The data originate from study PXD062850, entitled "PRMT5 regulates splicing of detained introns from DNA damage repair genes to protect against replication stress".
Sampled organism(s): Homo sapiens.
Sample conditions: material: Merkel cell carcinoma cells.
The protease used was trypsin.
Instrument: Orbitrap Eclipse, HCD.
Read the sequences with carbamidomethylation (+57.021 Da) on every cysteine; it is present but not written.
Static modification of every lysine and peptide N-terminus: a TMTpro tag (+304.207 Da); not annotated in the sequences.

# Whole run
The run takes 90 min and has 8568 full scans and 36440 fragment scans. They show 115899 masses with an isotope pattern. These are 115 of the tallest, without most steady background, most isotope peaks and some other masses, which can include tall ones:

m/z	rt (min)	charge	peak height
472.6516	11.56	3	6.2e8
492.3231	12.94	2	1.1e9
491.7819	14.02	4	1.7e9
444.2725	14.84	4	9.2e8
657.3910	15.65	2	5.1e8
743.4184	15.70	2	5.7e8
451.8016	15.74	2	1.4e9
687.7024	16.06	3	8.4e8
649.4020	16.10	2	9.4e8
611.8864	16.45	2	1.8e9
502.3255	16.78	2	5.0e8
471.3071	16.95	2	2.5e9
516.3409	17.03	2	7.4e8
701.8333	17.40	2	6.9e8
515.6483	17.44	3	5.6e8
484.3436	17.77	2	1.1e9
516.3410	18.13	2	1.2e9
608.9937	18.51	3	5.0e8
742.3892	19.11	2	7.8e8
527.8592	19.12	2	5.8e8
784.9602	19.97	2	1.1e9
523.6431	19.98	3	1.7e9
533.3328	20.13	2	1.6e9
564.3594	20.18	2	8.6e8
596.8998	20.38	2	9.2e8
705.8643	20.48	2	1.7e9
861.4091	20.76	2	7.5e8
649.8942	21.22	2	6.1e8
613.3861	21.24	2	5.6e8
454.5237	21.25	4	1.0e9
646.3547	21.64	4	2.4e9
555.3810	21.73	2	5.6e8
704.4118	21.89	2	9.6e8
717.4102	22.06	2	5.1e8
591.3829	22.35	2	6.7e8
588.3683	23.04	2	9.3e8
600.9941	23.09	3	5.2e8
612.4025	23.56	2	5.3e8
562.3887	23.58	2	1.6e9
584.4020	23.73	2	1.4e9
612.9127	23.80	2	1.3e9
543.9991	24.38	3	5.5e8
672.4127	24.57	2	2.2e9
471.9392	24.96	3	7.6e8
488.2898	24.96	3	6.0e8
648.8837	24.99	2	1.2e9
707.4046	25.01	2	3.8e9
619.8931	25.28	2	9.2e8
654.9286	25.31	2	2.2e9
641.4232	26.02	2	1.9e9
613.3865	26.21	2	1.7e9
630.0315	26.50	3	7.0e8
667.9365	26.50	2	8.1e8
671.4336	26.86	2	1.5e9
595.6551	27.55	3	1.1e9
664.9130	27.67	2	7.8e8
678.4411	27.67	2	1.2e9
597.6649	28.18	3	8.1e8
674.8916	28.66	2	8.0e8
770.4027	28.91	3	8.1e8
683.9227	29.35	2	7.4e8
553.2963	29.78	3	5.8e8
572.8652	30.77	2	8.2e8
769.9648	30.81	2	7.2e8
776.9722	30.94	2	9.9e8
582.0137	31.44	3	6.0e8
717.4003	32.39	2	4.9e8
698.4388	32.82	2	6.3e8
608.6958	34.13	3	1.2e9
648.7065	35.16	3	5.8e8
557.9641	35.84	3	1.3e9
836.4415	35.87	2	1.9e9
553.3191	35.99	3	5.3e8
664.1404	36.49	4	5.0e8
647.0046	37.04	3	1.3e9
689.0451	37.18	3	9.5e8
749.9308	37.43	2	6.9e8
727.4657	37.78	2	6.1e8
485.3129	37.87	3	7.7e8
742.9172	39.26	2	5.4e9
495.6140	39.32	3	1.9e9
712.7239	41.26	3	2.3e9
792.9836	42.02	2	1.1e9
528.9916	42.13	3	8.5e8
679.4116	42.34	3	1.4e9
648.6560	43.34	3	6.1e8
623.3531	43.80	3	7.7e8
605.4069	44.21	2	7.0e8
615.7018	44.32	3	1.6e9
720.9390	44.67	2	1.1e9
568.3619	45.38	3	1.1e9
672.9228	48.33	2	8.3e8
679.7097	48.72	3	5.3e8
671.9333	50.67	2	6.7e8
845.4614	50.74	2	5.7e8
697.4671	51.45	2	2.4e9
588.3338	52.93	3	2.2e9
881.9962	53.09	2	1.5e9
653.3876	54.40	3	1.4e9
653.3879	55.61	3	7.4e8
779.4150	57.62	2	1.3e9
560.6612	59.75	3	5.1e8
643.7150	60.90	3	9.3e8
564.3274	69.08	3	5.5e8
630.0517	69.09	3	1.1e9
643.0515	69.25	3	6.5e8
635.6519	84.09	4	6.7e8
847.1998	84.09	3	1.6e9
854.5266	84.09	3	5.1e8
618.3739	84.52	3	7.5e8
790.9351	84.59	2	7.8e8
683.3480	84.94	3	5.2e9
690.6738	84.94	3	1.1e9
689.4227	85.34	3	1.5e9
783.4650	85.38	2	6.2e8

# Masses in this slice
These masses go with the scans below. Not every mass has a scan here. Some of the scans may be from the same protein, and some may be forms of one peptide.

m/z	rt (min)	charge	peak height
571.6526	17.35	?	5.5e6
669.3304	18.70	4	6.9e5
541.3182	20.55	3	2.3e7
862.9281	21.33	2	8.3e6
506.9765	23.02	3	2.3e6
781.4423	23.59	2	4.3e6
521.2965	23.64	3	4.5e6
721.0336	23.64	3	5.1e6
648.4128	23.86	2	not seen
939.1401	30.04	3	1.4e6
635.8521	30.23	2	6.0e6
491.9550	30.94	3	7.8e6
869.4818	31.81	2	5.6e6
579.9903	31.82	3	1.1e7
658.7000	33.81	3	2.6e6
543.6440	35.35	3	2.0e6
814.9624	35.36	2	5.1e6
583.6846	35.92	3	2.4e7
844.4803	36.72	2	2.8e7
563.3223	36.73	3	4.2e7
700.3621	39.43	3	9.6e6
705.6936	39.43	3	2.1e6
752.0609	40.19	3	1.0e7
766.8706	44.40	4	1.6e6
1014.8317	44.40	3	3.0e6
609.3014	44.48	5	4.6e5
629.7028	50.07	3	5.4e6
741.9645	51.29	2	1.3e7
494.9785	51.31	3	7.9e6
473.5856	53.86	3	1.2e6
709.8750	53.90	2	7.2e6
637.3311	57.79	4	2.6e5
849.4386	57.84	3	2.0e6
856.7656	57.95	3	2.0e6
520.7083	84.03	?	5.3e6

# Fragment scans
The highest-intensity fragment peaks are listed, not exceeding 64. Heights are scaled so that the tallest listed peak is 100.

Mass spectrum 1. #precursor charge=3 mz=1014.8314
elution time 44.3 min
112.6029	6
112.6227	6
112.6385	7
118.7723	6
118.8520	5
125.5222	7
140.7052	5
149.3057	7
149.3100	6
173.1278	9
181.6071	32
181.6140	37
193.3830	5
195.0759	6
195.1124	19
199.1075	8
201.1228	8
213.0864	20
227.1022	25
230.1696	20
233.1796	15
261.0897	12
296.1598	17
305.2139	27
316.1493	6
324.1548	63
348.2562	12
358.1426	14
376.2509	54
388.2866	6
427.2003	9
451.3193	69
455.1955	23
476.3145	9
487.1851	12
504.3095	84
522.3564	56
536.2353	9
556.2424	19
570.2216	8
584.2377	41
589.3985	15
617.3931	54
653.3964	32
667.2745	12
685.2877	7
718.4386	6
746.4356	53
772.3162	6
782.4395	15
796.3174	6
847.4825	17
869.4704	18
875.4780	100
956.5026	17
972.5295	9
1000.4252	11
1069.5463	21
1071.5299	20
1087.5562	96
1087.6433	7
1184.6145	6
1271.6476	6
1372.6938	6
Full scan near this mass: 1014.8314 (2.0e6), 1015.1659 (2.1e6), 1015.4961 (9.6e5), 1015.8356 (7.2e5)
Peak assignments: y1 +K at 451.3193, y2 +A at 522.3564, y3 +M at 653.3964, y4 +E at 782.4395, y5 +S at 869.4704, y6 +S at 956.5026, y7 +D at 1071.5299, y9 +SL at 1271.6476, y10 +T at 1372.6938, b1 +A at 376.2509, b2 +Q at 504.3095, b3 +I at 617.3931, b4 +E at 746.4356, b5 +E at 875.4780, b6 +P at 972.5295, b7 +D at 1087.5562, b8 +P at 1184.6145, b7-18 at 1069.5463, a1 at 348.2562, a2 at 476.3145, a3 at 589.3985, a4 at 718.4386, a5 at 847.4825, internal SL-28 at 173.1278, internal PP at 195.1124, internal EP-28 at 199.1075, internal SL at 201.1228, internal PD at 213.0864, internal EP at 227.1022, internal EM at 261.0897, internal SLD at 316.1493, internal PPE at 324.1548, internal PEM at 358.1426, internal PPEM at 455.1955, internal PEME at 487.1851, internal PDPPE at 536.2353, internal PPEME at 584.2377, internal PDPPEM at 667.2745, internal PPEMET at 685.2877, tag ion at 305.2139
Interpretation: AQIEEPDPPEMETSLDSSEMAK (0.99)
Protein: Remodeling and spacing factor 1 (RSF1, Q96T23)

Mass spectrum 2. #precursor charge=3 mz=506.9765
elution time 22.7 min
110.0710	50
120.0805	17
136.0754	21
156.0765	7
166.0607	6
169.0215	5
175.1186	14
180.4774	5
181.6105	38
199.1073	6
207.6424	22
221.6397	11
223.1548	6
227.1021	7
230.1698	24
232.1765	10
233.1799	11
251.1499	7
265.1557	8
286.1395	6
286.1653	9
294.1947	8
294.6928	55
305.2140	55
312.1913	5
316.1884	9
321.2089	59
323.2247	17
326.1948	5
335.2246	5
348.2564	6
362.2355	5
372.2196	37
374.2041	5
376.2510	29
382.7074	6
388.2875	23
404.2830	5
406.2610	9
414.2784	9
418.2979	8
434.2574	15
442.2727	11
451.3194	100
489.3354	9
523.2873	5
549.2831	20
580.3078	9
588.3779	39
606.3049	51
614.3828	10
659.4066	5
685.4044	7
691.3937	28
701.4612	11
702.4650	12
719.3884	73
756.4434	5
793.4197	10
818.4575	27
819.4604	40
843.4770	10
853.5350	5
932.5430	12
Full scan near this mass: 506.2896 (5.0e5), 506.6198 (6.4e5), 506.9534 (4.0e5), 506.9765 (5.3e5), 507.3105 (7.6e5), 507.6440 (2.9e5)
Peak assignments: y1 +K at 451.3194, y2 +H at 588.3779, y2^2+ at 294.6928, y3 +L at 701.4612, b1 +E at 434.2574, b2 +D at 549.2831, b3 +G at 606.3049, b4 +L at 719.3884, b5 +V at 818.4575, a1 at 406.2610, a4 at 691.3937, internal DGL at 286.1395, imm. H at 110.0710, tag ion at 305.2140
Interpretation: EDGLVLHK (0.99)
Protein: tRNA dimethylallyltransferase (TRIT1, Q9H3H1)

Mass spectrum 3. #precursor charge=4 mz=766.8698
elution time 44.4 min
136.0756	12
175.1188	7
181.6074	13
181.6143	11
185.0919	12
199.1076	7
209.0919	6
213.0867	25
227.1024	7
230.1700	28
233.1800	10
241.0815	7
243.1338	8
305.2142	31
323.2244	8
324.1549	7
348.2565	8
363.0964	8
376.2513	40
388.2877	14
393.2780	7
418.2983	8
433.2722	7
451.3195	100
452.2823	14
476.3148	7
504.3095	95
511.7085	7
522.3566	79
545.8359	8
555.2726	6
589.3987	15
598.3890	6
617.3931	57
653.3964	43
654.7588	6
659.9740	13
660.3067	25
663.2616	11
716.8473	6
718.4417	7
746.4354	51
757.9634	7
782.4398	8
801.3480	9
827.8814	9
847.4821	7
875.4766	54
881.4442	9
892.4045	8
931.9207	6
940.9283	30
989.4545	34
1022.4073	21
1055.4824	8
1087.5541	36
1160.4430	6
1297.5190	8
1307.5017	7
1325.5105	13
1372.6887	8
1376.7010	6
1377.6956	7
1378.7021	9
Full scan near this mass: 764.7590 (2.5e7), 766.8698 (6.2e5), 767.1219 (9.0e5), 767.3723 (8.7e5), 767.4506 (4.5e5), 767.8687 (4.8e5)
Against scan 1, the neutral mass is about 21.98 Da heavier. Shared peaks include that scan's b4, b5, b7, y1, y2, y3, y4 and y10.
Peak assignments: y1 +K at 451.3195, y2 +A at 522.3566, y3 +M at 653.3964, y4 +E at 782.4398, y10 at 1372.6887, y13^2+ +E(+21.98)ME at 892.4045, y14^2+ +P at 940.9283, y15^2+ +P at 989.4545, b1 +A at 376.2513, b2 +Q at 504.3095, b3 +I at 617.3931, b4 +E at 746.4354, b5 +E at 875.4766, b7 +PD at 1087.5541, y14-18^2+ at 931.9207, a1 at 348.2565, a2 at 476.3148, a3 at 589.3987, a4 at 718.4417, a5 at 847.4821, internal PD-28 at 185.0919, internal EP-28 at 199.1076, internal EP-18 at 209.0919, internal PD at 213.0867, internal EP at 227.1024, internal IE at 243.1338, tag ion at 305.2142
Interpretation: AQIEEPDPPEMETSLDSSEMAK and a sodium ion in place of a proton (+21.982 Da), position not fixed by the fragments (0.90)
Protein: Remodeling and spacing factor 1 (RSF1, Q96T23)

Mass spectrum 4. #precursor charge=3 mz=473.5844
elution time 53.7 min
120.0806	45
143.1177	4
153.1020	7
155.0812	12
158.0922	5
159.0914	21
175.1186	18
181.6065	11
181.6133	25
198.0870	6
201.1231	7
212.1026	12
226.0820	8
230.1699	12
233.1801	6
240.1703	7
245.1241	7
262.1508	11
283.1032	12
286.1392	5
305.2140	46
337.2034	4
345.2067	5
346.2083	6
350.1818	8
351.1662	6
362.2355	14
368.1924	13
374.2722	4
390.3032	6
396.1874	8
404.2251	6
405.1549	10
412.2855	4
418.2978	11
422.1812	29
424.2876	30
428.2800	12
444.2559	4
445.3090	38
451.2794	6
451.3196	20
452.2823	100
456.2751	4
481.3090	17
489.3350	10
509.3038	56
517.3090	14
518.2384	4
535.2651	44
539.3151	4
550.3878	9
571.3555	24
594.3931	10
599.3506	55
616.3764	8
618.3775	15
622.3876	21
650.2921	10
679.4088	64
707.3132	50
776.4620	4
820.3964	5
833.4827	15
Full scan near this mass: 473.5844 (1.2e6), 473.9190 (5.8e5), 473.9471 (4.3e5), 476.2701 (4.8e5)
Peak assignments: y1 +R at 175.1186, y2 +S at 262.1508, y3 +C at 422.1812, y4 +L at 535.2651, y5 +D at 650.2921, y6 +G at 707.3132, y7 +L at 820.3964, b1 +F at 452.2823, b2 +F at 599.3506, y1-17 at 158.0922, y2-17 at 245.1241, y3-17 at 405.1549, y4-17 at 518.2384, a1 at 424.2876, a2 at 571.3555, internal LGD at 286.1392, imm. F at 120.0806, tag ion at 305.2140
Interpretation: FFLGDLCSR (0.99)
Protein: Sterol-4-alpha-carboxylate 3-dehydrogenase, decarboxylating (NSDHL, Q15738)

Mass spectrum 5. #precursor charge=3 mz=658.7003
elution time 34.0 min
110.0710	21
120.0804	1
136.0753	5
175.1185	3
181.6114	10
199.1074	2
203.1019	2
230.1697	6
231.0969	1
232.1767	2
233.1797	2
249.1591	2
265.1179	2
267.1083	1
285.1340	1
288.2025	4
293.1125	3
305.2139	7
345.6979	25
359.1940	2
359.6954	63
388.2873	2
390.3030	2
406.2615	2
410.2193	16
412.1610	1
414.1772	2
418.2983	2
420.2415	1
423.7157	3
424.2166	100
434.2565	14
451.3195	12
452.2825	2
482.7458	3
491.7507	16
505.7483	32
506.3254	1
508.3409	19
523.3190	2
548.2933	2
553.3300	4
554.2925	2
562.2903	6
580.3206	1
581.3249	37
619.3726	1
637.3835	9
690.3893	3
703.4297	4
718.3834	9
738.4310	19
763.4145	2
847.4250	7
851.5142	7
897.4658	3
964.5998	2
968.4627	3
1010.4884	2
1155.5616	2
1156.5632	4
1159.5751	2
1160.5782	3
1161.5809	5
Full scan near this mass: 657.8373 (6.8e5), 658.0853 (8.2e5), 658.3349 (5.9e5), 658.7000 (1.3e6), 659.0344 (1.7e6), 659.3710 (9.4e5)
Peak assignments: y1 +K at 451.3195, y2 +G at 508.3409, y3 +E at 637.3835, y4 +T at 738.4310, y5 +I at 851.5142, y6 +L at 964.5998, b1 +E at 434.2565, b2 +F at 581.3249, b3 +H at 718.3834, b3^2+ at 359.6954, b4 +E at 847.4250, b4^2+ at 424.2166, b5 +Y at 1010.4884, b5^2+ at 505.7483, b6^2+ +L at 562.2903, y3-18 at 619.3726, a1 at 406.2615, a2 at 553.3300, a3 at 690.3893, internal TE-28 at 203.1019, internal TE at 231.0969, internal EY-28 at 265.1179, internal HE at 267.1083, internal FH at 285.1340, internal EY at 293.1125, internal FHE at 414.1772, imm. H at 110.0710, imm. F at 120.0804, imm. Y at 136.0753, tag ion at 305.2139
Interpretation: EFHEYLITEGK (0.99)
Protein: tRNA dimethylallyltransferase (TRIT1, Q9H3H1)

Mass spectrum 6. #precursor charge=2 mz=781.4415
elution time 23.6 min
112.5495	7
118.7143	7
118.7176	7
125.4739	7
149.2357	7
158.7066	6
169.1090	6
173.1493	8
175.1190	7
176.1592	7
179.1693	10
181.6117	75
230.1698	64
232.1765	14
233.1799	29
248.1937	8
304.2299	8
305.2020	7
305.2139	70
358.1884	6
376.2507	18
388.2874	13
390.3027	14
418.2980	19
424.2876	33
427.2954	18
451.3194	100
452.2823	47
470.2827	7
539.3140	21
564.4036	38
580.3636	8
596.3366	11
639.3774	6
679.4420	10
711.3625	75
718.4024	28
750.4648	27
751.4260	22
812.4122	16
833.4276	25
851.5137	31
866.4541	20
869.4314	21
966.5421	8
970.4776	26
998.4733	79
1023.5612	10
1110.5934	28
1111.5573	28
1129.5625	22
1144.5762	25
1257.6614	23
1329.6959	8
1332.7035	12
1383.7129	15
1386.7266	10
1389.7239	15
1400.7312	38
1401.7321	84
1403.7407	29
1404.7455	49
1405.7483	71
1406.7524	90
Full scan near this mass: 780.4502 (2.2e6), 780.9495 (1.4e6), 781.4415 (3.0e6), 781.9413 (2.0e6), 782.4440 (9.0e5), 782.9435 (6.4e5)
Peak assignments: y1 +K at 451.3194, y2 +I at 564.4036, y4 +GE at 750.4648, y5 +T at 851.5137, y6 +D at 966.5421, y7 +G at 1023.5612, y8 +S at 1110.5934, b1 +F at 452.2823, b2 +S at 539.3140, b3 +G at 596.3366, b4 +D at 711.3625, b5 +T at 812.4122, b6 +G at 869.4314, b7 +E at 998.4733, b8 +I at 1111.5573, a1 at 424.2876, a7 at 970.4776, tag ion at 305.2139
Interpretation: FSGDTGEIK (0.99)
Protein: RuvB-like 2 (RUVBL2, Q9Y230)

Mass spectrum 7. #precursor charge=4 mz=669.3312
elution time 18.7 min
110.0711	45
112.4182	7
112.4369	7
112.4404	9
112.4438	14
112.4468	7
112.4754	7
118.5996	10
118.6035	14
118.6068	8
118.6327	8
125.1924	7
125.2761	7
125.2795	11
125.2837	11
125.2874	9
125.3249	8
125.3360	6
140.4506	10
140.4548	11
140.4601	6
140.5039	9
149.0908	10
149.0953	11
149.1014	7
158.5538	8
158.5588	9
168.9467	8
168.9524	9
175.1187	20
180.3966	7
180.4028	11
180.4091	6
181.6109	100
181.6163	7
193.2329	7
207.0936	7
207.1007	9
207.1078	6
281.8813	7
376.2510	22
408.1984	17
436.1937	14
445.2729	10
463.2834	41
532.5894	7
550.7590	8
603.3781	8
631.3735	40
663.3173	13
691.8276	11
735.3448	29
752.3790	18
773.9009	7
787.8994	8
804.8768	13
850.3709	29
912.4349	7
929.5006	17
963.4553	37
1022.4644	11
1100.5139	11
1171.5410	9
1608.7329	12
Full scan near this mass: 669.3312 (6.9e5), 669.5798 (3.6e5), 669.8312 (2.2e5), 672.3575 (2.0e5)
Peak assignments: y1 +R at 175.1187, y6 at 735.3448, y7 +D at 850.3709, y8 +L at 963.4553, y9 +H at 1100.5139, y9^2+ at 550.7590, y10 +A at 1171.5410, y12^2+ +PG at 663.3173, y13^2+ +G at 691.8276, y15 +PE at 1608.7329, y15^2+ at 804.8768, y20^2+ at 1022.4644, b1 +A at 376.2510, b2 +S at 463.2834, b4 +PA at 631.3735, b8 at 929.5006, b14^2+ at 752.3790, b15^2+ +A at 787.8994, b2-18 at 445.2729, a4 at 603.3781, internal PGSGH at 436.1937, imm. H at 110.0711
Interpretation: ASPAPGSGHPEGPGAHLDMNSLDR (0.99)
Protein: Mitochondrial import receptor subunit TOM70 (TOMM70, O94826)

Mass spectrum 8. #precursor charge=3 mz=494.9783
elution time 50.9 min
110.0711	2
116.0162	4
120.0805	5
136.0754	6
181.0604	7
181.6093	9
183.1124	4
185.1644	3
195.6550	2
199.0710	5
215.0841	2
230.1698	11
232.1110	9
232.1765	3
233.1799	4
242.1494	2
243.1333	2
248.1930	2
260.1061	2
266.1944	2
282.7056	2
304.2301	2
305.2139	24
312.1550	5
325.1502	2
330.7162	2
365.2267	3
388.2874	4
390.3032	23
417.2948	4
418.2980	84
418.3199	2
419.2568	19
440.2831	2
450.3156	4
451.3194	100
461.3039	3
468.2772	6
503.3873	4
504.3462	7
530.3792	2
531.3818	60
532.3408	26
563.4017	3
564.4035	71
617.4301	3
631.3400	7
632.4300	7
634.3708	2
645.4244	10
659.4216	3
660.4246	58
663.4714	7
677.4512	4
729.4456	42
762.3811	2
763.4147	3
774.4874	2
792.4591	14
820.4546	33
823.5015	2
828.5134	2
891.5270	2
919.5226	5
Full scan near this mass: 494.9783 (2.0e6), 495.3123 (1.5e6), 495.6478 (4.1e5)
Peak assignments: y1 +K at 451.3194, y2 +I at 564.4035, y2^2+ at 282.7056, y3 +V at 663.4714, y4 +C at 823.5015, b1 +I at 418.2980, b2 +L at 531.3818, b3 +E at 660.4246, b4 +C at 820.4546, b5 +V at 919.5226, a1 at 390.3032, a2 at 503.3873, a3 at 632.4300, a4 at 792.4591, a5 at 891.5270, internal CV-28 at 232.1110, internal LE at 243.1333, internal CV at 260.1061, tag ion at 305.2139
Interpretation: ILECVIK (0.99)
Protein: Kinetochore-associated protein NSL1 homolog (NSL1, Q96IY1)

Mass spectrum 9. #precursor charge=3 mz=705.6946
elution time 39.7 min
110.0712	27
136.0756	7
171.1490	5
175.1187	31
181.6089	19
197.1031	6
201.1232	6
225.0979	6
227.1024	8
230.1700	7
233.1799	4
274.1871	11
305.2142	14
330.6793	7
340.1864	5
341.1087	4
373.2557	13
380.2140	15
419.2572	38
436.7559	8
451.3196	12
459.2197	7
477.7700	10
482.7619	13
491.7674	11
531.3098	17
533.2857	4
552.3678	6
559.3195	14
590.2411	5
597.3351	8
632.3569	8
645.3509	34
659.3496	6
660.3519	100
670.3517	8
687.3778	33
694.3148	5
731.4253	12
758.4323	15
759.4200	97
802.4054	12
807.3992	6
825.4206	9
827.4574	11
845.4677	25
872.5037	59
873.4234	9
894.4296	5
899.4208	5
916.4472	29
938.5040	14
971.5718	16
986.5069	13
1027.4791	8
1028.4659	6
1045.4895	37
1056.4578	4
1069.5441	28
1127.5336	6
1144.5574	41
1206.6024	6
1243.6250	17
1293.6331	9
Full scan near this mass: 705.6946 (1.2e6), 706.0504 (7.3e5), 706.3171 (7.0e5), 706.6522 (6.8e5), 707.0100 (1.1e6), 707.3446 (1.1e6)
Peak assignments: y1 +R at 175.1187, y7 at 873.4234, y8 +L at 986.5069, b1 +N at 419.2572, b3 +PE at 645.3509, b4 +I at 758.4323, b5 +S at 845.4677, b6^2+ +H at 491.7674, y9-64 at 1069.5441, y10-64 at 1206.6024, y11-64 at 1293.6331, b5-18 at 827.4574, b6-18^2+ at 482.7619, internal PEI at 340.1864, imm. H at 110.0712, tag ion at 305.2142
Interpretation: NPEISHM(+15.99)LNNPELMR (0.99)
Protein: Ubiquilin-4 (UBQLN4, Q9NRR5)

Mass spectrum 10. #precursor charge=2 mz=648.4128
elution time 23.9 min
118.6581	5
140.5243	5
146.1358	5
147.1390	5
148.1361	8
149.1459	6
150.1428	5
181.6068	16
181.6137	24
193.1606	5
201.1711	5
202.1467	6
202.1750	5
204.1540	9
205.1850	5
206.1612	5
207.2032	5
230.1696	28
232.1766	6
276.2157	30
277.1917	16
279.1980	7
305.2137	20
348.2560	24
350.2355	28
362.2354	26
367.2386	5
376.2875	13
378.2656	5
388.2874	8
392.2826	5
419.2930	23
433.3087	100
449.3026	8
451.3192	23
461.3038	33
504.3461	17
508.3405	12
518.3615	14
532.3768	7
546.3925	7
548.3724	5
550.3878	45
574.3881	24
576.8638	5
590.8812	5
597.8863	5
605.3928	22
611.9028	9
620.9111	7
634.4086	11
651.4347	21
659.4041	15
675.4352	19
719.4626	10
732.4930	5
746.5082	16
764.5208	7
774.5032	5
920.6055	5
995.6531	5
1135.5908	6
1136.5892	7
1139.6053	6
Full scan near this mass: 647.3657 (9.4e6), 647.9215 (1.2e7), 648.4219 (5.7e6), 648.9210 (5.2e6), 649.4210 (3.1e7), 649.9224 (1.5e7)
Peak assignments: no ion series assigned
Interpretation: unknown

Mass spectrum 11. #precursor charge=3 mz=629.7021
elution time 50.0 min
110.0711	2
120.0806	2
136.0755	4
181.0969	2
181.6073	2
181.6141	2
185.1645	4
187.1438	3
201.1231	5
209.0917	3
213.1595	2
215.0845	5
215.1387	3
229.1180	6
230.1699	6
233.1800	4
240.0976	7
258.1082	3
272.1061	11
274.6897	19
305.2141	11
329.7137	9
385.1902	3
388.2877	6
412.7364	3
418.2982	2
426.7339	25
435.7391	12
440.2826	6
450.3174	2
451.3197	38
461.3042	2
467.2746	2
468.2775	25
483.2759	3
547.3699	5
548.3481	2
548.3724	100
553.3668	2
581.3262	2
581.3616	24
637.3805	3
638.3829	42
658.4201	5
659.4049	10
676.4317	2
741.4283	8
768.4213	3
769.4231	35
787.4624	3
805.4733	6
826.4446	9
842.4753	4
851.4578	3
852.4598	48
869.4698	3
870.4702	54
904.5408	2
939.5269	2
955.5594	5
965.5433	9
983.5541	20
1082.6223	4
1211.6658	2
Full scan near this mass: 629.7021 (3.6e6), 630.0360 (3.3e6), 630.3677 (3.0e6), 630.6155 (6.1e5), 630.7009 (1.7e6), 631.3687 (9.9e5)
Peak assignments: y1 +K at 451.3197, y2 +P at 548.3724, y2^2+ at 274.6897, y3 +Q at 676.4317, y4 +E at 805.4733, y5 +V at 904.5408, b1 +Y at 468.2775, b2 +L at 581.3616, b3 +G at 638.3829, b4 +M at 769.4231, b5 +T at 870.4702, b6 +L at 983.5541, b7 +V at 1082.6223, b8 +E at 1211.6658, y3-18 at 658.4201, y3-17 at 659.4049, y4-18 at 787.4624, b5-18 at 852.4598, b6-18 at 965.5433, a1 at 440.2826, a2 at 553.3668, a4 at 741.4283, a5 at 842.4753, a6 at 955.5594, internal LV-28 at 185.1645, internal TL-28 at 187.1438, internal VE-28 at 201.1231, internal LV at 213.1595, internal TL at 215.1387, internal VE at 229.1180, internal EQ-18 at 240.0976, internal EQ at 258.1082, imm. Y at 136.0755, tag ion at 305.2141
Interpretation: YLGMTLVEQPK (0.99)
Protein: Low density lipoprotein receptor adapter protein 1 (LDLRAP1, Q5SW96)

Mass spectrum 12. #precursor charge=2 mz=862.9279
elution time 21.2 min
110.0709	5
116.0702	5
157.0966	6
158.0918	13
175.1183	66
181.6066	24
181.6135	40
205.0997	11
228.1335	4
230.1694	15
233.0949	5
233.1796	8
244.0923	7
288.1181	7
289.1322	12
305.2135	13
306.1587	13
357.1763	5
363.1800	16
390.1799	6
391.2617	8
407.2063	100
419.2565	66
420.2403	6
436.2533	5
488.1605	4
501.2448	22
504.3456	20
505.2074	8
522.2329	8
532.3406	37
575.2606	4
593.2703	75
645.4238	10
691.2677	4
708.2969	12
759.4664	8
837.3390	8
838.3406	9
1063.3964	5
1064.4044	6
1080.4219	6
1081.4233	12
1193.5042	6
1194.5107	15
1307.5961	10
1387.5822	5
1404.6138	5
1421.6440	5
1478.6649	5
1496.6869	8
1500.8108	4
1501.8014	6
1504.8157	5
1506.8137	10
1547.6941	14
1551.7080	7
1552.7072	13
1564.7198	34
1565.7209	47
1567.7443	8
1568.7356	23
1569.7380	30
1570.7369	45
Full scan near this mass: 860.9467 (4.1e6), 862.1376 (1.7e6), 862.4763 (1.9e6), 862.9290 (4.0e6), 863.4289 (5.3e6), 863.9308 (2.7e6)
Peak assignments: y1 +R at 175.1183, y2 +M at 306.1587, y3 +T at 407.2063, y4 +D at 522.2329, y5 +A at 593.2703, y6 +D at 708.2969, y7 +E at 837.3390, y9 +NE at 1080.4219, y10 +I at 1193.5042, b1 +N at 419.2565, b2 +I at 532.3406, b3 +I at 645.4238, b4 +N at 759.4664, y1-17 at 158.0918, y2-17 at 289.1322, y3-17 at 390.1799, y4-17 at 505.2074, y5-18 at 575.2606, y6-17 at 691.2677, y9-17 at 1063.3964, a1 at 391.2617, a2 at 504.3456, internal TM-28 at 205.0997, internal IN at 228.1335, internal TM at 233.0949, internal NE at 244.0923, internal ADT at 288.1181, internal INE at 357.1763, internal NEED at 488.1605, tag ion at 305.2135, y7 iso1 at 838.3406, y9-17 iso1 at 1064.4044
Interpretation: NIINEEDADTMR (0.99)
Protein: Remodeling and spacing factor 1 (RSF1, Q96T23)

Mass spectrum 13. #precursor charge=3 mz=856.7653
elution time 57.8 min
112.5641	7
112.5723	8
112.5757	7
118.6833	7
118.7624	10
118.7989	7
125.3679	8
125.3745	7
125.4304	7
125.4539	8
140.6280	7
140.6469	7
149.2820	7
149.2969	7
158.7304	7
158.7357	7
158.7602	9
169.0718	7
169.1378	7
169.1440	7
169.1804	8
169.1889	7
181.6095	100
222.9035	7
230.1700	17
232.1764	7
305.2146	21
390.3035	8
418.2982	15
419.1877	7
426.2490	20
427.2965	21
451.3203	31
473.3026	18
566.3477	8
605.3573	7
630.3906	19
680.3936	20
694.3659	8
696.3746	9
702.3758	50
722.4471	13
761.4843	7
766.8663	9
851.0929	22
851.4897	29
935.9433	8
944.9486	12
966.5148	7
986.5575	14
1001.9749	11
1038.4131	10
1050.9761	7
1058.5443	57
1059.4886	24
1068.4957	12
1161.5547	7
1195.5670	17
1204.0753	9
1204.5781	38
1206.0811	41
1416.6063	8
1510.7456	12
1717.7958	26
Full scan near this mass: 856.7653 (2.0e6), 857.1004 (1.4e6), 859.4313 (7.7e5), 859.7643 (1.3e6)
Peak assignments: y1 +K at 451.3203, y2 +D at 566.3477, y3 +R at 722.4471, y4 +E at 851.4897, y4^2+ at 426.2490, y5 +D at 966.5148, y9 at 1510.7456, y12^2+ +LQD(+21.98) at 944.9486, b1 +I at 418.2982, b3 +FD at 680.3936, b6 +LQD(+21.98) at 1058.5443, b11 at 1717.7958, b13^2+ +ER at 1001.9749, b14^2+ +D at 1059.4886, y12-18^2+ at 935.9433, b14-17^2+ at 1050.9761, a1 at 390.3035, p-17^3+ at 851.0929, tag ion at 305.2146
Interpretation: IFDLQDWTQEDERDK with a sodium ion in place of a proton (+21.982 Da) (unlocalised) (0.90)
Protein: Succinate--CoA ligase [ADP-forming] subunit beta, mitochondrial (SUCLA2, Q9P2R7)

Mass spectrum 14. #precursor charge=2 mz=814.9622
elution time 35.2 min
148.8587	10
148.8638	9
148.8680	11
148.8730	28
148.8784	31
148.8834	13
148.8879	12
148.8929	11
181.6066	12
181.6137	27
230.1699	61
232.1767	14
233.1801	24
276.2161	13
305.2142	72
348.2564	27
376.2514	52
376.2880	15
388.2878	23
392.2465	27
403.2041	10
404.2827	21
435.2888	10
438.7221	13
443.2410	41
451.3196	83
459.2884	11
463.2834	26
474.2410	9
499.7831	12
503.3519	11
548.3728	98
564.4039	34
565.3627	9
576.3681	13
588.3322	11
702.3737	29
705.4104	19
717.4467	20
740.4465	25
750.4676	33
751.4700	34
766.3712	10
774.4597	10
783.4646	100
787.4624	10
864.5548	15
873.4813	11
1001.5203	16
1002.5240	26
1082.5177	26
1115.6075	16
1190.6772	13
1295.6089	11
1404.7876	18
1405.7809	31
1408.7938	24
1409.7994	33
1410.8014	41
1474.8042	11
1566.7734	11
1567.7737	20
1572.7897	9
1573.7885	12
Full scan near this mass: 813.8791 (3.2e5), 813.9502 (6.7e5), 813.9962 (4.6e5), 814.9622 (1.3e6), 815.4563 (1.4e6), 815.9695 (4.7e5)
Peak assignments: y1 +K at 451.3196, y2 +L at 564.4039, y4 +GE at 750.4676, b1 +A at 376.2514, b4 +M(+15.99)EN at 766.3712, b2-64 at 459.2884, b3-64 at 588.3322, b4-64 at 702.3737, b7-64 at 1001.5203, a1 at 348.2564, tag ion at 305.2142
Interpretation: AM(+15.99)ENIGELK (0.99)
Protein: Probable ATP-dependent RNA helicase DDX46 (DDX46, Q7L014)

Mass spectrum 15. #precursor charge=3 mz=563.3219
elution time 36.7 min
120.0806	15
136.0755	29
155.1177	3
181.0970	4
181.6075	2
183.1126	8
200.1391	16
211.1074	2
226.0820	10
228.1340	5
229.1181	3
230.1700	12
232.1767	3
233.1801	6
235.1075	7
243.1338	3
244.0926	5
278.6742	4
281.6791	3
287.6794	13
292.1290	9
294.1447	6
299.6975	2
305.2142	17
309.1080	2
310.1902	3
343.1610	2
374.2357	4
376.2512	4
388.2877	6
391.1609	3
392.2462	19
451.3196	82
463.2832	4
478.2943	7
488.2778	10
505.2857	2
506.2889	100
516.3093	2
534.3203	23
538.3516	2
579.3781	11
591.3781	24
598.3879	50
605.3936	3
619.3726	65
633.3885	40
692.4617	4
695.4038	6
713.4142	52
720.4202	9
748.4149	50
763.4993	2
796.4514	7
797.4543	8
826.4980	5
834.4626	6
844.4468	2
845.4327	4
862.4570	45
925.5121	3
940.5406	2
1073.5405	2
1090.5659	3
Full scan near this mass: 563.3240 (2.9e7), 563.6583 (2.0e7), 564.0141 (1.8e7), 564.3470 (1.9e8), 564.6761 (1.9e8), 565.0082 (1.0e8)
Peak assignments: y1 +K at 451.3196, y2 +F at 598.3879, y2^2+ at 299.6975, y3 +D at 713.4142, y4 +I at 826.4980, y5 +N at 940.5406, b1 +S at 392.2462, b2 +N at 506.2889, b3 +L at 619.3726, b4 +E at 748.4149, b5 +N at 862.4570, b7 +ID at 1090.5659, y3-18 at 695.4038, b2-18 at 488.2778, b5-18 at 844.4468, b5-17 at 845.4327, b7-17 at 1073.5405, a2 at 478.2943, a3 at 591.3781, a4 at 720.4202, a5 at 834.4626, internal NL-28 at 200.1391, internal EN-18 at 226.0820, internal NL at 228.1340, internal ID at 229.1181, internal LE at 243.1338, internal EN at 244.0926, internal NID at 343.1610, imm. F at 120.0806, tag ion at 305.2142
Interpretation: SNLENIDFK (0.99)
Protein: Adenylosuccinate lyase (ADSL, P30566)

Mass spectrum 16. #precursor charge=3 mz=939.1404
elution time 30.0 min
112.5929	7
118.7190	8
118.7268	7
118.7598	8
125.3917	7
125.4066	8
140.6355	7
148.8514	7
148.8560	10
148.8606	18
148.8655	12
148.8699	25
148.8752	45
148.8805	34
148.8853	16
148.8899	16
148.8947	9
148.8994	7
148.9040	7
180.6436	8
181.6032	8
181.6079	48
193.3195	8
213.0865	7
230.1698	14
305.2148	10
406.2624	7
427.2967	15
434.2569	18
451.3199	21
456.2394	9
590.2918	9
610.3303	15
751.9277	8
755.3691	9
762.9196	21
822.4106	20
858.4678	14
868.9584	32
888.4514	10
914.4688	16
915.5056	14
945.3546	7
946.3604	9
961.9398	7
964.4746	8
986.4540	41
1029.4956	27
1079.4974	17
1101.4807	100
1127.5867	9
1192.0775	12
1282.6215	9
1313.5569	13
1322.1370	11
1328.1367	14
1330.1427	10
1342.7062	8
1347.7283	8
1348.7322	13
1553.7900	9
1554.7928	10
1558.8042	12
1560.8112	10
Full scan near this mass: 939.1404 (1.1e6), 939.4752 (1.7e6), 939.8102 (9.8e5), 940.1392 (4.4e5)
Peak assignments: y1 +K at 451.3199, y5 at 915.5056, y7 +PD at 1127.5867, y10^2+ +LQR at 762.9196, y12^2+ +PD at 868.9584, b1 +E at 434.2569, b6 at 964.4746, b7 +D at 1079.4974, a1 at 406.2624, tag ion at 305.2148
Interpretation: EVMNADDPDLQRPDEEAIK + a sodium ion in place of a proton (+21.982 Da) (site open) (0.40)
Protein: SNW domain-containing protein 1 (SNW1, Q13573), if the peptide is right

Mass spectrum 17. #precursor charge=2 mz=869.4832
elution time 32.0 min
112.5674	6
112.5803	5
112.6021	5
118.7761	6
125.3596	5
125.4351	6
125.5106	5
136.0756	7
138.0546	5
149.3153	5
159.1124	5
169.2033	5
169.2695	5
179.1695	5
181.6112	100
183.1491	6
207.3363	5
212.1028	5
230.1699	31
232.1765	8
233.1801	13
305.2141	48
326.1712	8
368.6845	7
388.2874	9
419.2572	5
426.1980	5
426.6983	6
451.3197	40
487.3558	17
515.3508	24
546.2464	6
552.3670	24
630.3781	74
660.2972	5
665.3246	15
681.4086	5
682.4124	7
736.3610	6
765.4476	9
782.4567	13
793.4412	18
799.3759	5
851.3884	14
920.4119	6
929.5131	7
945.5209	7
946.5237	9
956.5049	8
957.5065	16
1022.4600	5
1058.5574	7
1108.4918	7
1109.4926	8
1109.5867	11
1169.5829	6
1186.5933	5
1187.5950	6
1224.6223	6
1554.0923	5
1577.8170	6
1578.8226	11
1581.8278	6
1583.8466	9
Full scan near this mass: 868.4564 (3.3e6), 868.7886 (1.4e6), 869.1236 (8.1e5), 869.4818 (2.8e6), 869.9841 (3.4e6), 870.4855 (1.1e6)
Peak assignments: y1 +K at 451.3197, y2 +T at 552.3670, y3 +E at 681.4086, y4 +T at 782.4567, y5 +Y at 945.5209, b2 +PI at 515.3508, b3 +D at 630.3781, b4 +Y at 793.4412, b5 +Y at 956.5049, b7 +TE at 1186.5933, a2 at 487.3558, a4 at 765.4476, imm. Y at 136.0756, tag ion at 305.2141, b7 iso1 at 1187.5950
Interpretation: PIDYYTETK (0.99)
Protein: Sterol-4-alpha-carboxylate 3-dehydrogenase, decarboxylating (NSDHL, Q15738)

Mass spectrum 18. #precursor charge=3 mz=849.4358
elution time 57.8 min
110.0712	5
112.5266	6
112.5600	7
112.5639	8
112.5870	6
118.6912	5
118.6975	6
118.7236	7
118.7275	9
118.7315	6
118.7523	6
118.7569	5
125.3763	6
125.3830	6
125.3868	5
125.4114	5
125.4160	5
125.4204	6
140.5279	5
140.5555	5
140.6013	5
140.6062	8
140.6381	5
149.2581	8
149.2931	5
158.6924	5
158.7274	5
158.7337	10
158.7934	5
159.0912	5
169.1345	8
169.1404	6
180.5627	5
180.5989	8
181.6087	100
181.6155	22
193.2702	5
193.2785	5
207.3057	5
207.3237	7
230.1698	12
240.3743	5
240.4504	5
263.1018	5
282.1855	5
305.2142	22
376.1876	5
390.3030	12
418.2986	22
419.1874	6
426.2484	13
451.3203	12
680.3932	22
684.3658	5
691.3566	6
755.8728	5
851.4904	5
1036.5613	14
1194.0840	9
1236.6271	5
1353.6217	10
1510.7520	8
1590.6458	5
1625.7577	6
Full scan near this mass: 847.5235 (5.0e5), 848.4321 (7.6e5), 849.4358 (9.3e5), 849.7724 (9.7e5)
Compared with scan 13, the neutral mass is about 21.99 Da lighter. Recurring here: scan 13's b1, b3, y1, y4, y4^2+ and y9. Shifted by that mass: scan 13's b6 to 1036.5613.
Peak assignments: y1 +K at 451.3203, y4 +ERD at 851.4904, y4^2+ at 426.2484, y9 at 1510.7520, y9^2+ at 755.8728, y10 +D at 1625.7577, b1 +I at 418.2986, b3 +FD at 680.3932, b6 +LQD at 1036.5613, a1 at 390.3030, internal FDL at 376.1876, imm. W at 159.0912, tag ion at 305.2142
Interpretation: IFDLQDWTQEDERDK (0.90)
Protein: Succinate--CoA ligase [ADP-forming] subunit beta, mitochondrial (SUCLA2, Q9P2R7)

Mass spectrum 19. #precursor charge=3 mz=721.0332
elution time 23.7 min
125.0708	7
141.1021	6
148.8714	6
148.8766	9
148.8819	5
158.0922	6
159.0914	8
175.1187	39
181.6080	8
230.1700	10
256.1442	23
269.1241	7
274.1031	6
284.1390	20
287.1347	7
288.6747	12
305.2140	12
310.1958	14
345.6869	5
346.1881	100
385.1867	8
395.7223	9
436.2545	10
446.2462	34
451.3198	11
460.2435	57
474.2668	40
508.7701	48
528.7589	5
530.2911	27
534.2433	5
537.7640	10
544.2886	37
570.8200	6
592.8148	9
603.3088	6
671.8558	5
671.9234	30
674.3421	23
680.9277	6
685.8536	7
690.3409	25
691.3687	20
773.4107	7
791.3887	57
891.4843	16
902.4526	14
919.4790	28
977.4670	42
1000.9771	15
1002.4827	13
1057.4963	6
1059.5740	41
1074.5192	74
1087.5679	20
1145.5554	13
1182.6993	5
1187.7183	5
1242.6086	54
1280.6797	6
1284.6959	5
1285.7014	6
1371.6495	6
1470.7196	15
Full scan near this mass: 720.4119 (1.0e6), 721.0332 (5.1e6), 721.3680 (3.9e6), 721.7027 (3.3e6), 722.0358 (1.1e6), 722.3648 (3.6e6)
Peak assignments: y1 +R at 175.1187, y4 +GIE at 474.2668, y5 +E at 603.3088, y6 +S at 690.3409, y7 +T at 791.3887, y8 +W at 977.4670, y9 +P at 1074.5192, y9^2+ at 537.7640, y10 +A at 1145.5554, y11 +P at 1242.6086, y12 +E at 1371.6495, y13 +V at 1470.7196, b2^2+ +RD at 288.6747, b3 +D at 691.3687, b3^2+ at 346.1881, b4^2+ +V at 395.7223, b5 +E at 919.4790, b5^2+ at 460.2435, b6^2+ +P at 508.7701, b7 +A at 1087.5679, b7^2+ at 544.2886, b8^2+ +P at 592.8148, b9^2+ +W at 685.8536, y1-17 at 158.0922, y2-17 at 287.1347, y9-17 at 1057.4963, y9-18^2+ at 528.7589, b3-17 at 674.3421, b4-17 at 773.4107, b5-17 at 902.4526, a5 at 891.4843, a7 at 1059.5740, internal PW-28 at 256.1442, internal SEG at 274.1031, internal PW at 284.1390, internal PWT at 385.1867, imm. W at 159.0914, tag ion at 305.2140
Interpretation: RDDVEPAPWTSEGIER (0.99)
Protein: E3 ubiquitin-protein ligase UHRF2 (UHRF2, Q96PU4)

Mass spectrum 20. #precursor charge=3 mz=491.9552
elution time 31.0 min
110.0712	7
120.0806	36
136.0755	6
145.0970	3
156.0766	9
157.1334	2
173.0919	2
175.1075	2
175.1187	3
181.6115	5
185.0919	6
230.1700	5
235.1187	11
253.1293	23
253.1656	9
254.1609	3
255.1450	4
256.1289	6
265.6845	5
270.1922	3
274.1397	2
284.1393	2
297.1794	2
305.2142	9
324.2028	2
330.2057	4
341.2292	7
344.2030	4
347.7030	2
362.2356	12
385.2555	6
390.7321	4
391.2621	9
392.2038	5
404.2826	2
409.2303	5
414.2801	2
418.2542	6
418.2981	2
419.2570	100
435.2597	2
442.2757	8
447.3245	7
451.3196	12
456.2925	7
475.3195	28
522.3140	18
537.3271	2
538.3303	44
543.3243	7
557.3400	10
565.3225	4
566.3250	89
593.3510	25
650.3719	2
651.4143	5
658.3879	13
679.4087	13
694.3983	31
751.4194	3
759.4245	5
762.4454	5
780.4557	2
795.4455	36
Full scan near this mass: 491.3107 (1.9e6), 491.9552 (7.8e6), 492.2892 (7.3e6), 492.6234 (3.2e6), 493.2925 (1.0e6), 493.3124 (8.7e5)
Peak assignments: y1 +H at 156.0766, y2 +P at 253.1293, y3 +R at 409.2303, y4 +I at 522.3140, y5 +A at 593.3510, y5^2+ at 297.1794, y6 +T at 694.3983, y6^2+ at 347.7030, y7 +T at 795.4455, b1 +N at 419.2570, b2 +F at 566.3250, b3 +L at 679.4087, b4 +T at 780.4557, y2-18 at 235.1187, y3-17 at 392.2038, b4-18 at 762.4454, a1 at 391.2621, a2 at 538.3303, a3 at 651.4143, internal TA-28 at 145.0970, internal TA at 173.0919, internal RP at 254.1609, internal TTA-18 at 256.1289, internal IR at 270.1922, internal TTA at 274.1397, internal AIR at 341.2292, internal TAIR at 442.2757, imm. H at 110.0712, imm. F at 120.0806, tag ion at 305.2142
Interpretation: NFLTTAIRPH (0.99)
Protein: Sterol-4-alpha-carboxylate 3-dehydrogenase, decarboxylating (NSDHL, Q15738)

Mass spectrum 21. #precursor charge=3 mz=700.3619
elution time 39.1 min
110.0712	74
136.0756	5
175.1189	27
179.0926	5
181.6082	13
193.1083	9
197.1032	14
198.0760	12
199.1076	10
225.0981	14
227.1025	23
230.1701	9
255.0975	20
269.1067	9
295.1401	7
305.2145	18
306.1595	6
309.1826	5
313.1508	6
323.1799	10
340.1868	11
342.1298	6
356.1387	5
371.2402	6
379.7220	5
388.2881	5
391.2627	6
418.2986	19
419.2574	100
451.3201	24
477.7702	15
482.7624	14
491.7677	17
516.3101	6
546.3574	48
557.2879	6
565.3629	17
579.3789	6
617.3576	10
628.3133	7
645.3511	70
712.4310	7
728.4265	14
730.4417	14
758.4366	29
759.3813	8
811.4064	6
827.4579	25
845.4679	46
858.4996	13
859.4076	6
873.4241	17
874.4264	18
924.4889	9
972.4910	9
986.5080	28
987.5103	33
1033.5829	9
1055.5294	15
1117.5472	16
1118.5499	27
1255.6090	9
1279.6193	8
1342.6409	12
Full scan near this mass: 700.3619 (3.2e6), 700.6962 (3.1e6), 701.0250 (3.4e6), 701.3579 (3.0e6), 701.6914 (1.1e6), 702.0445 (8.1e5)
Compared with scan 9, this peptide measures about 16.00 Da lighter. Recurring here: that scan's b1, b3, b4, b5, b6^2+, y1, y7 and y8.
Peak assignments: y1 +R at 175.1189, y2 +M at 306.1595, y6 at 759.3813, y7 +N at 873.4241, y8 +L at 986.5080, y9 +M at 1117.5472, b1 +N at 419.2574, b2 +P at 516.3101, b3 +E at 645.3511, b4 +I at 758.4366, b5 +S at 845.4679, b6^2+ +H at 491.7677, b7^2+ +M at 557.2879, y5-17 at 628.3133, b5-18 at 827.4579, b6-18^2+ at 482.7624, a1 at 391.2627, a3 at 617.3576, a4 at 730.4417, internal SH-28 at 197.1032, internal PE-28 at 199.1076, internal SH at 225.0981, internal PE at 227.1025, internal HM at 269.1067, internal PEI at 340.1868, internal SHM at 356.1387, imm. H at 110.0712, tag ion at 305.2145, y7 iso1 at 874.4264, y8 iso1 at 987.5103
Interpretation: NPEISHMLNNPELMR (0.99)
Protein: Ubiquilin-4 (UBQLN4, Q9NRR5)

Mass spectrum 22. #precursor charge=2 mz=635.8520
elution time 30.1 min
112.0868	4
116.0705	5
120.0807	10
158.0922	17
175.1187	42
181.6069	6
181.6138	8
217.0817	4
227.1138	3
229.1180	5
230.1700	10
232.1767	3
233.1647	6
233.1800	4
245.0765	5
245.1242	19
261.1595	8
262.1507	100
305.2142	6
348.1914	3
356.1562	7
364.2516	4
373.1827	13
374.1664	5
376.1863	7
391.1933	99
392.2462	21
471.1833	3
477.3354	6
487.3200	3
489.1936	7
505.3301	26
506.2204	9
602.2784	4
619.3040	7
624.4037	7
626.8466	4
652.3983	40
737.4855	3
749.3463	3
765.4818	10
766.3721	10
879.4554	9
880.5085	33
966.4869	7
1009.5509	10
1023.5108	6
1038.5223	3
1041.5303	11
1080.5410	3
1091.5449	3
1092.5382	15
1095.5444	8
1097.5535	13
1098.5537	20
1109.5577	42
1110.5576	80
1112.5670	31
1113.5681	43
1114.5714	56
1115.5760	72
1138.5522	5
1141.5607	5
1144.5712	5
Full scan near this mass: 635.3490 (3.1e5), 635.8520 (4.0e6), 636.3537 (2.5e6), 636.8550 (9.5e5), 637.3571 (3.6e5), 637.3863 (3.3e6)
Peak assignments: y1 +R at 175.1187, y2 +S at 262.1507, y3 +E at 391.1933, y4 +D at 506.2204, y5 +L at 619.3040, y6 +F at 766.3721, y7 +L at 879.4554, b1 +S at 392.2462, b2 +L at 505.3301, b3 +F at 652.3983, b4 +L at 765.4818, b5 +D at 880.5085, b6 +E at 1009.5509, y1-17 at 158.0922, y2-17 at 245.1242, y3-18 at 373.1827, y3-17 at 374.1664, y4-17 at 489.1936, y5-17 at 602.2784, y6-17 at 749.3463, b2-18 at 487.3200, a1 at 364.2516, a2 at 477.3354, a3 at 624.4037, a4 at 737.4855, p-18^2+ at 626.8466, internal ES at 217.0817, internal LD at 229.1180, internal LF-28 at 233.1647, internal DE at 245.0765, internal LF at 261.1595, internal FLD at 376.1863, imm. R-17 at 112.0868, imm. F at 120.0807, tag ion at 305.2142
Interpretation: SLFLDESR (0.99)
Protein: RuvB-like 2 (RUVBL2, Q9Y230)

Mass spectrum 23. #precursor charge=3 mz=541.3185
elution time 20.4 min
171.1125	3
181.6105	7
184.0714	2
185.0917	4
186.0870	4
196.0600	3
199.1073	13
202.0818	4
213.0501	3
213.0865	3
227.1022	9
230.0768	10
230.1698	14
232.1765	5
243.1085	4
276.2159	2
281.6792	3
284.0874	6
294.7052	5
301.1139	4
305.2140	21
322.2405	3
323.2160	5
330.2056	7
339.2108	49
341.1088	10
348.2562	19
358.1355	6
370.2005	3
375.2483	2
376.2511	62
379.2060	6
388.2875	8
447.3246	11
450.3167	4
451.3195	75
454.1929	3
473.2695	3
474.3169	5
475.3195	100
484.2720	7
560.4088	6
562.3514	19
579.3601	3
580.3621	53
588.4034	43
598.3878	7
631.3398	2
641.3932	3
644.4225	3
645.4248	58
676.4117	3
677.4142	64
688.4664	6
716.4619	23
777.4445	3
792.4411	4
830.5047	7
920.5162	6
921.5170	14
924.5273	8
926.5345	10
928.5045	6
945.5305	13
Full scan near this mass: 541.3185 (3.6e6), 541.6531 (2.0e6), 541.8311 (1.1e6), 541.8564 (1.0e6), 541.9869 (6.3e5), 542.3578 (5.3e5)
Peak assignments: y1 +K at 451.3195, y2 +E at 580.3621, y3 +P at 677.4142, y3^2+ at 339.2108, y4 +D at 792.4411, b1 +A at 376.2511, b2 +V at 475.3195, b3 +L at 588.4034, b4 +G at 645.4248, b5 +A at 716.4619, b6 +N at 830.5047, b7 +D at 945.5305, y2-18 at 562.3514, y2-18^2+ at 281.6792, y3-18^2+ at 330.2056, b7-17 at 928.5045, a1 at 348.2562, a2 at 447.3246, a3 at 560.4088, a5 at 688.4664, internal LG at 171.1125, internal DP-28 at 185.0917, internal AN at 186.0870, internal PE-28 at 199.1073, internal ND-28 at 202.0818, internal DP at 213.0865, internal PE at 227.1022, internal ND at 230.0768, internal GAN at 243.1085, internal AND at 301.1139, internal GAND at 358.1355, tag ion at 305.2140
Interpretation: AVLGANDPEK (0.99)
Protein: Sterol-4-alpha-carboxylate 3-dehydrogenase, decarboxylating (NSDHL, Q15738)

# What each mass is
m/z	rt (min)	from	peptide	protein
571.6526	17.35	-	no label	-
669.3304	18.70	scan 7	ASPAPGSGHPEGPGAHLDMNSLDR	TOMM70
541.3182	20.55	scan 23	AVLGANDPEK	NSDHL
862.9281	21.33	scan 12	NIINEEDADTMR	RSF1
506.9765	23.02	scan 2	EDGLVLHK	TRIT1
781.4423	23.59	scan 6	FSGDTGEIK	RUVBL2
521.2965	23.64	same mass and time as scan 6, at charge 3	FSGDTGEIK	RUVBL2
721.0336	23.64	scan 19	RDDVEPAPWTSEGIER	UHRF2
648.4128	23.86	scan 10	no label	-
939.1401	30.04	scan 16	EVMNADDPDLQRPDEEAIK and a sodium ion in place of a proton (+21.982 Da), position not fixed by the fragments (only a guess)	SNW1, if the peptide is right
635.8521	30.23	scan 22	SLFLDESR	RUVBL2
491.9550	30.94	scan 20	NFLTTAIRPH	NSDHL
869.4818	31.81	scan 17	PIDYYTETK	NSDHL
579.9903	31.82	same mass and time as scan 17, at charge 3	PIDYYTETK	NSDHL
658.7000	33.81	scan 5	EFHEYLITEGK	TRIT1
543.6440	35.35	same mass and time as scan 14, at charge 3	AM(+15.99)ENIGELK	DDX46
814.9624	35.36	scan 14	AM(+15.99)ENIGELK	DDX46
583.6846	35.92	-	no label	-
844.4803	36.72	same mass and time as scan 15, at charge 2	SNLENIDFK	ADSL
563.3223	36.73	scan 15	SNLENIDFK	ADSL
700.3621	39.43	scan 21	NPEISHMLNNPELMR	UBQLN4
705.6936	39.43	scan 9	NPEISHM(+15.99)LNNPELMR	UBQLN4
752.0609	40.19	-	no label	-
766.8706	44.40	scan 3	AQIEEPDPPEMETSLDSSEMAK with a sodium ion in place of a proton (+21.982 Da) (unlocalised)	RSF1
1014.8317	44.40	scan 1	AQIEEPDPPEMETSLDSSEMAK	RSF1
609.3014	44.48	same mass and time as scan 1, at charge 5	AQIEEPDPPEMETSLDSSEMAK	RSF1
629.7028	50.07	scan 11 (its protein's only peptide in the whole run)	YLGMTLVEQPK	LDLRAP1 (rests on one peptide)
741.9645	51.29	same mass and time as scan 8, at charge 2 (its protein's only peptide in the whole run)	ILECVIK	NSL1 (rests on one peptide)
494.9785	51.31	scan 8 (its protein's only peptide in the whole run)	ILECVIK	NSL1 (rests on one peptide)
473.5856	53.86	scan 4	FFLGDLCSR	NSDHL
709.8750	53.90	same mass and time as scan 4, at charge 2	FFLGDLCSR	NSDHL
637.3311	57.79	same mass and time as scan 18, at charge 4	IFDLQDWTQEDERDK	SUCLA2
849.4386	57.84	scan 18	IFDLQDWTQEDERDK	SUCLA2
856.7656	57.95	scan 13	IFDLQDWTQEDERDK, carrying a sodium ion in place of a proton (+21.982 Da) at an undetermined site	SUCLA2
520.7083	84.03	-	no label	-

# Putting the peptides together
- Scans 1, 3 and 12: 2 peptides of Remodeling and spacing factor 1 (RSF1, Q96T23). These scans cover residues 139-150 and 527-548 of its 1441 residues.
- Scans 2 and 5: 2 peptides of tRNA dimethylallyltransferase (TRIT1, Q9H3H1). These scans cover residues 157-164 and 287-297 of its 467 residues.
- Scans 4, 17, 20 and 23: 4 peptides of Sterol-4-alpha-carboxylate 3-dehydrogenase, decarboxylating (NSDHL, Q15738). These scans cover residues 80-88, 168-176 and 182-201 of its 373 residues.
- Scans 6 and 22: 2 peptides of RuvB-like 2 (RUVBL2, Q9Y230). These scans cover residues 261-269 and 431-438 of its 463 residues.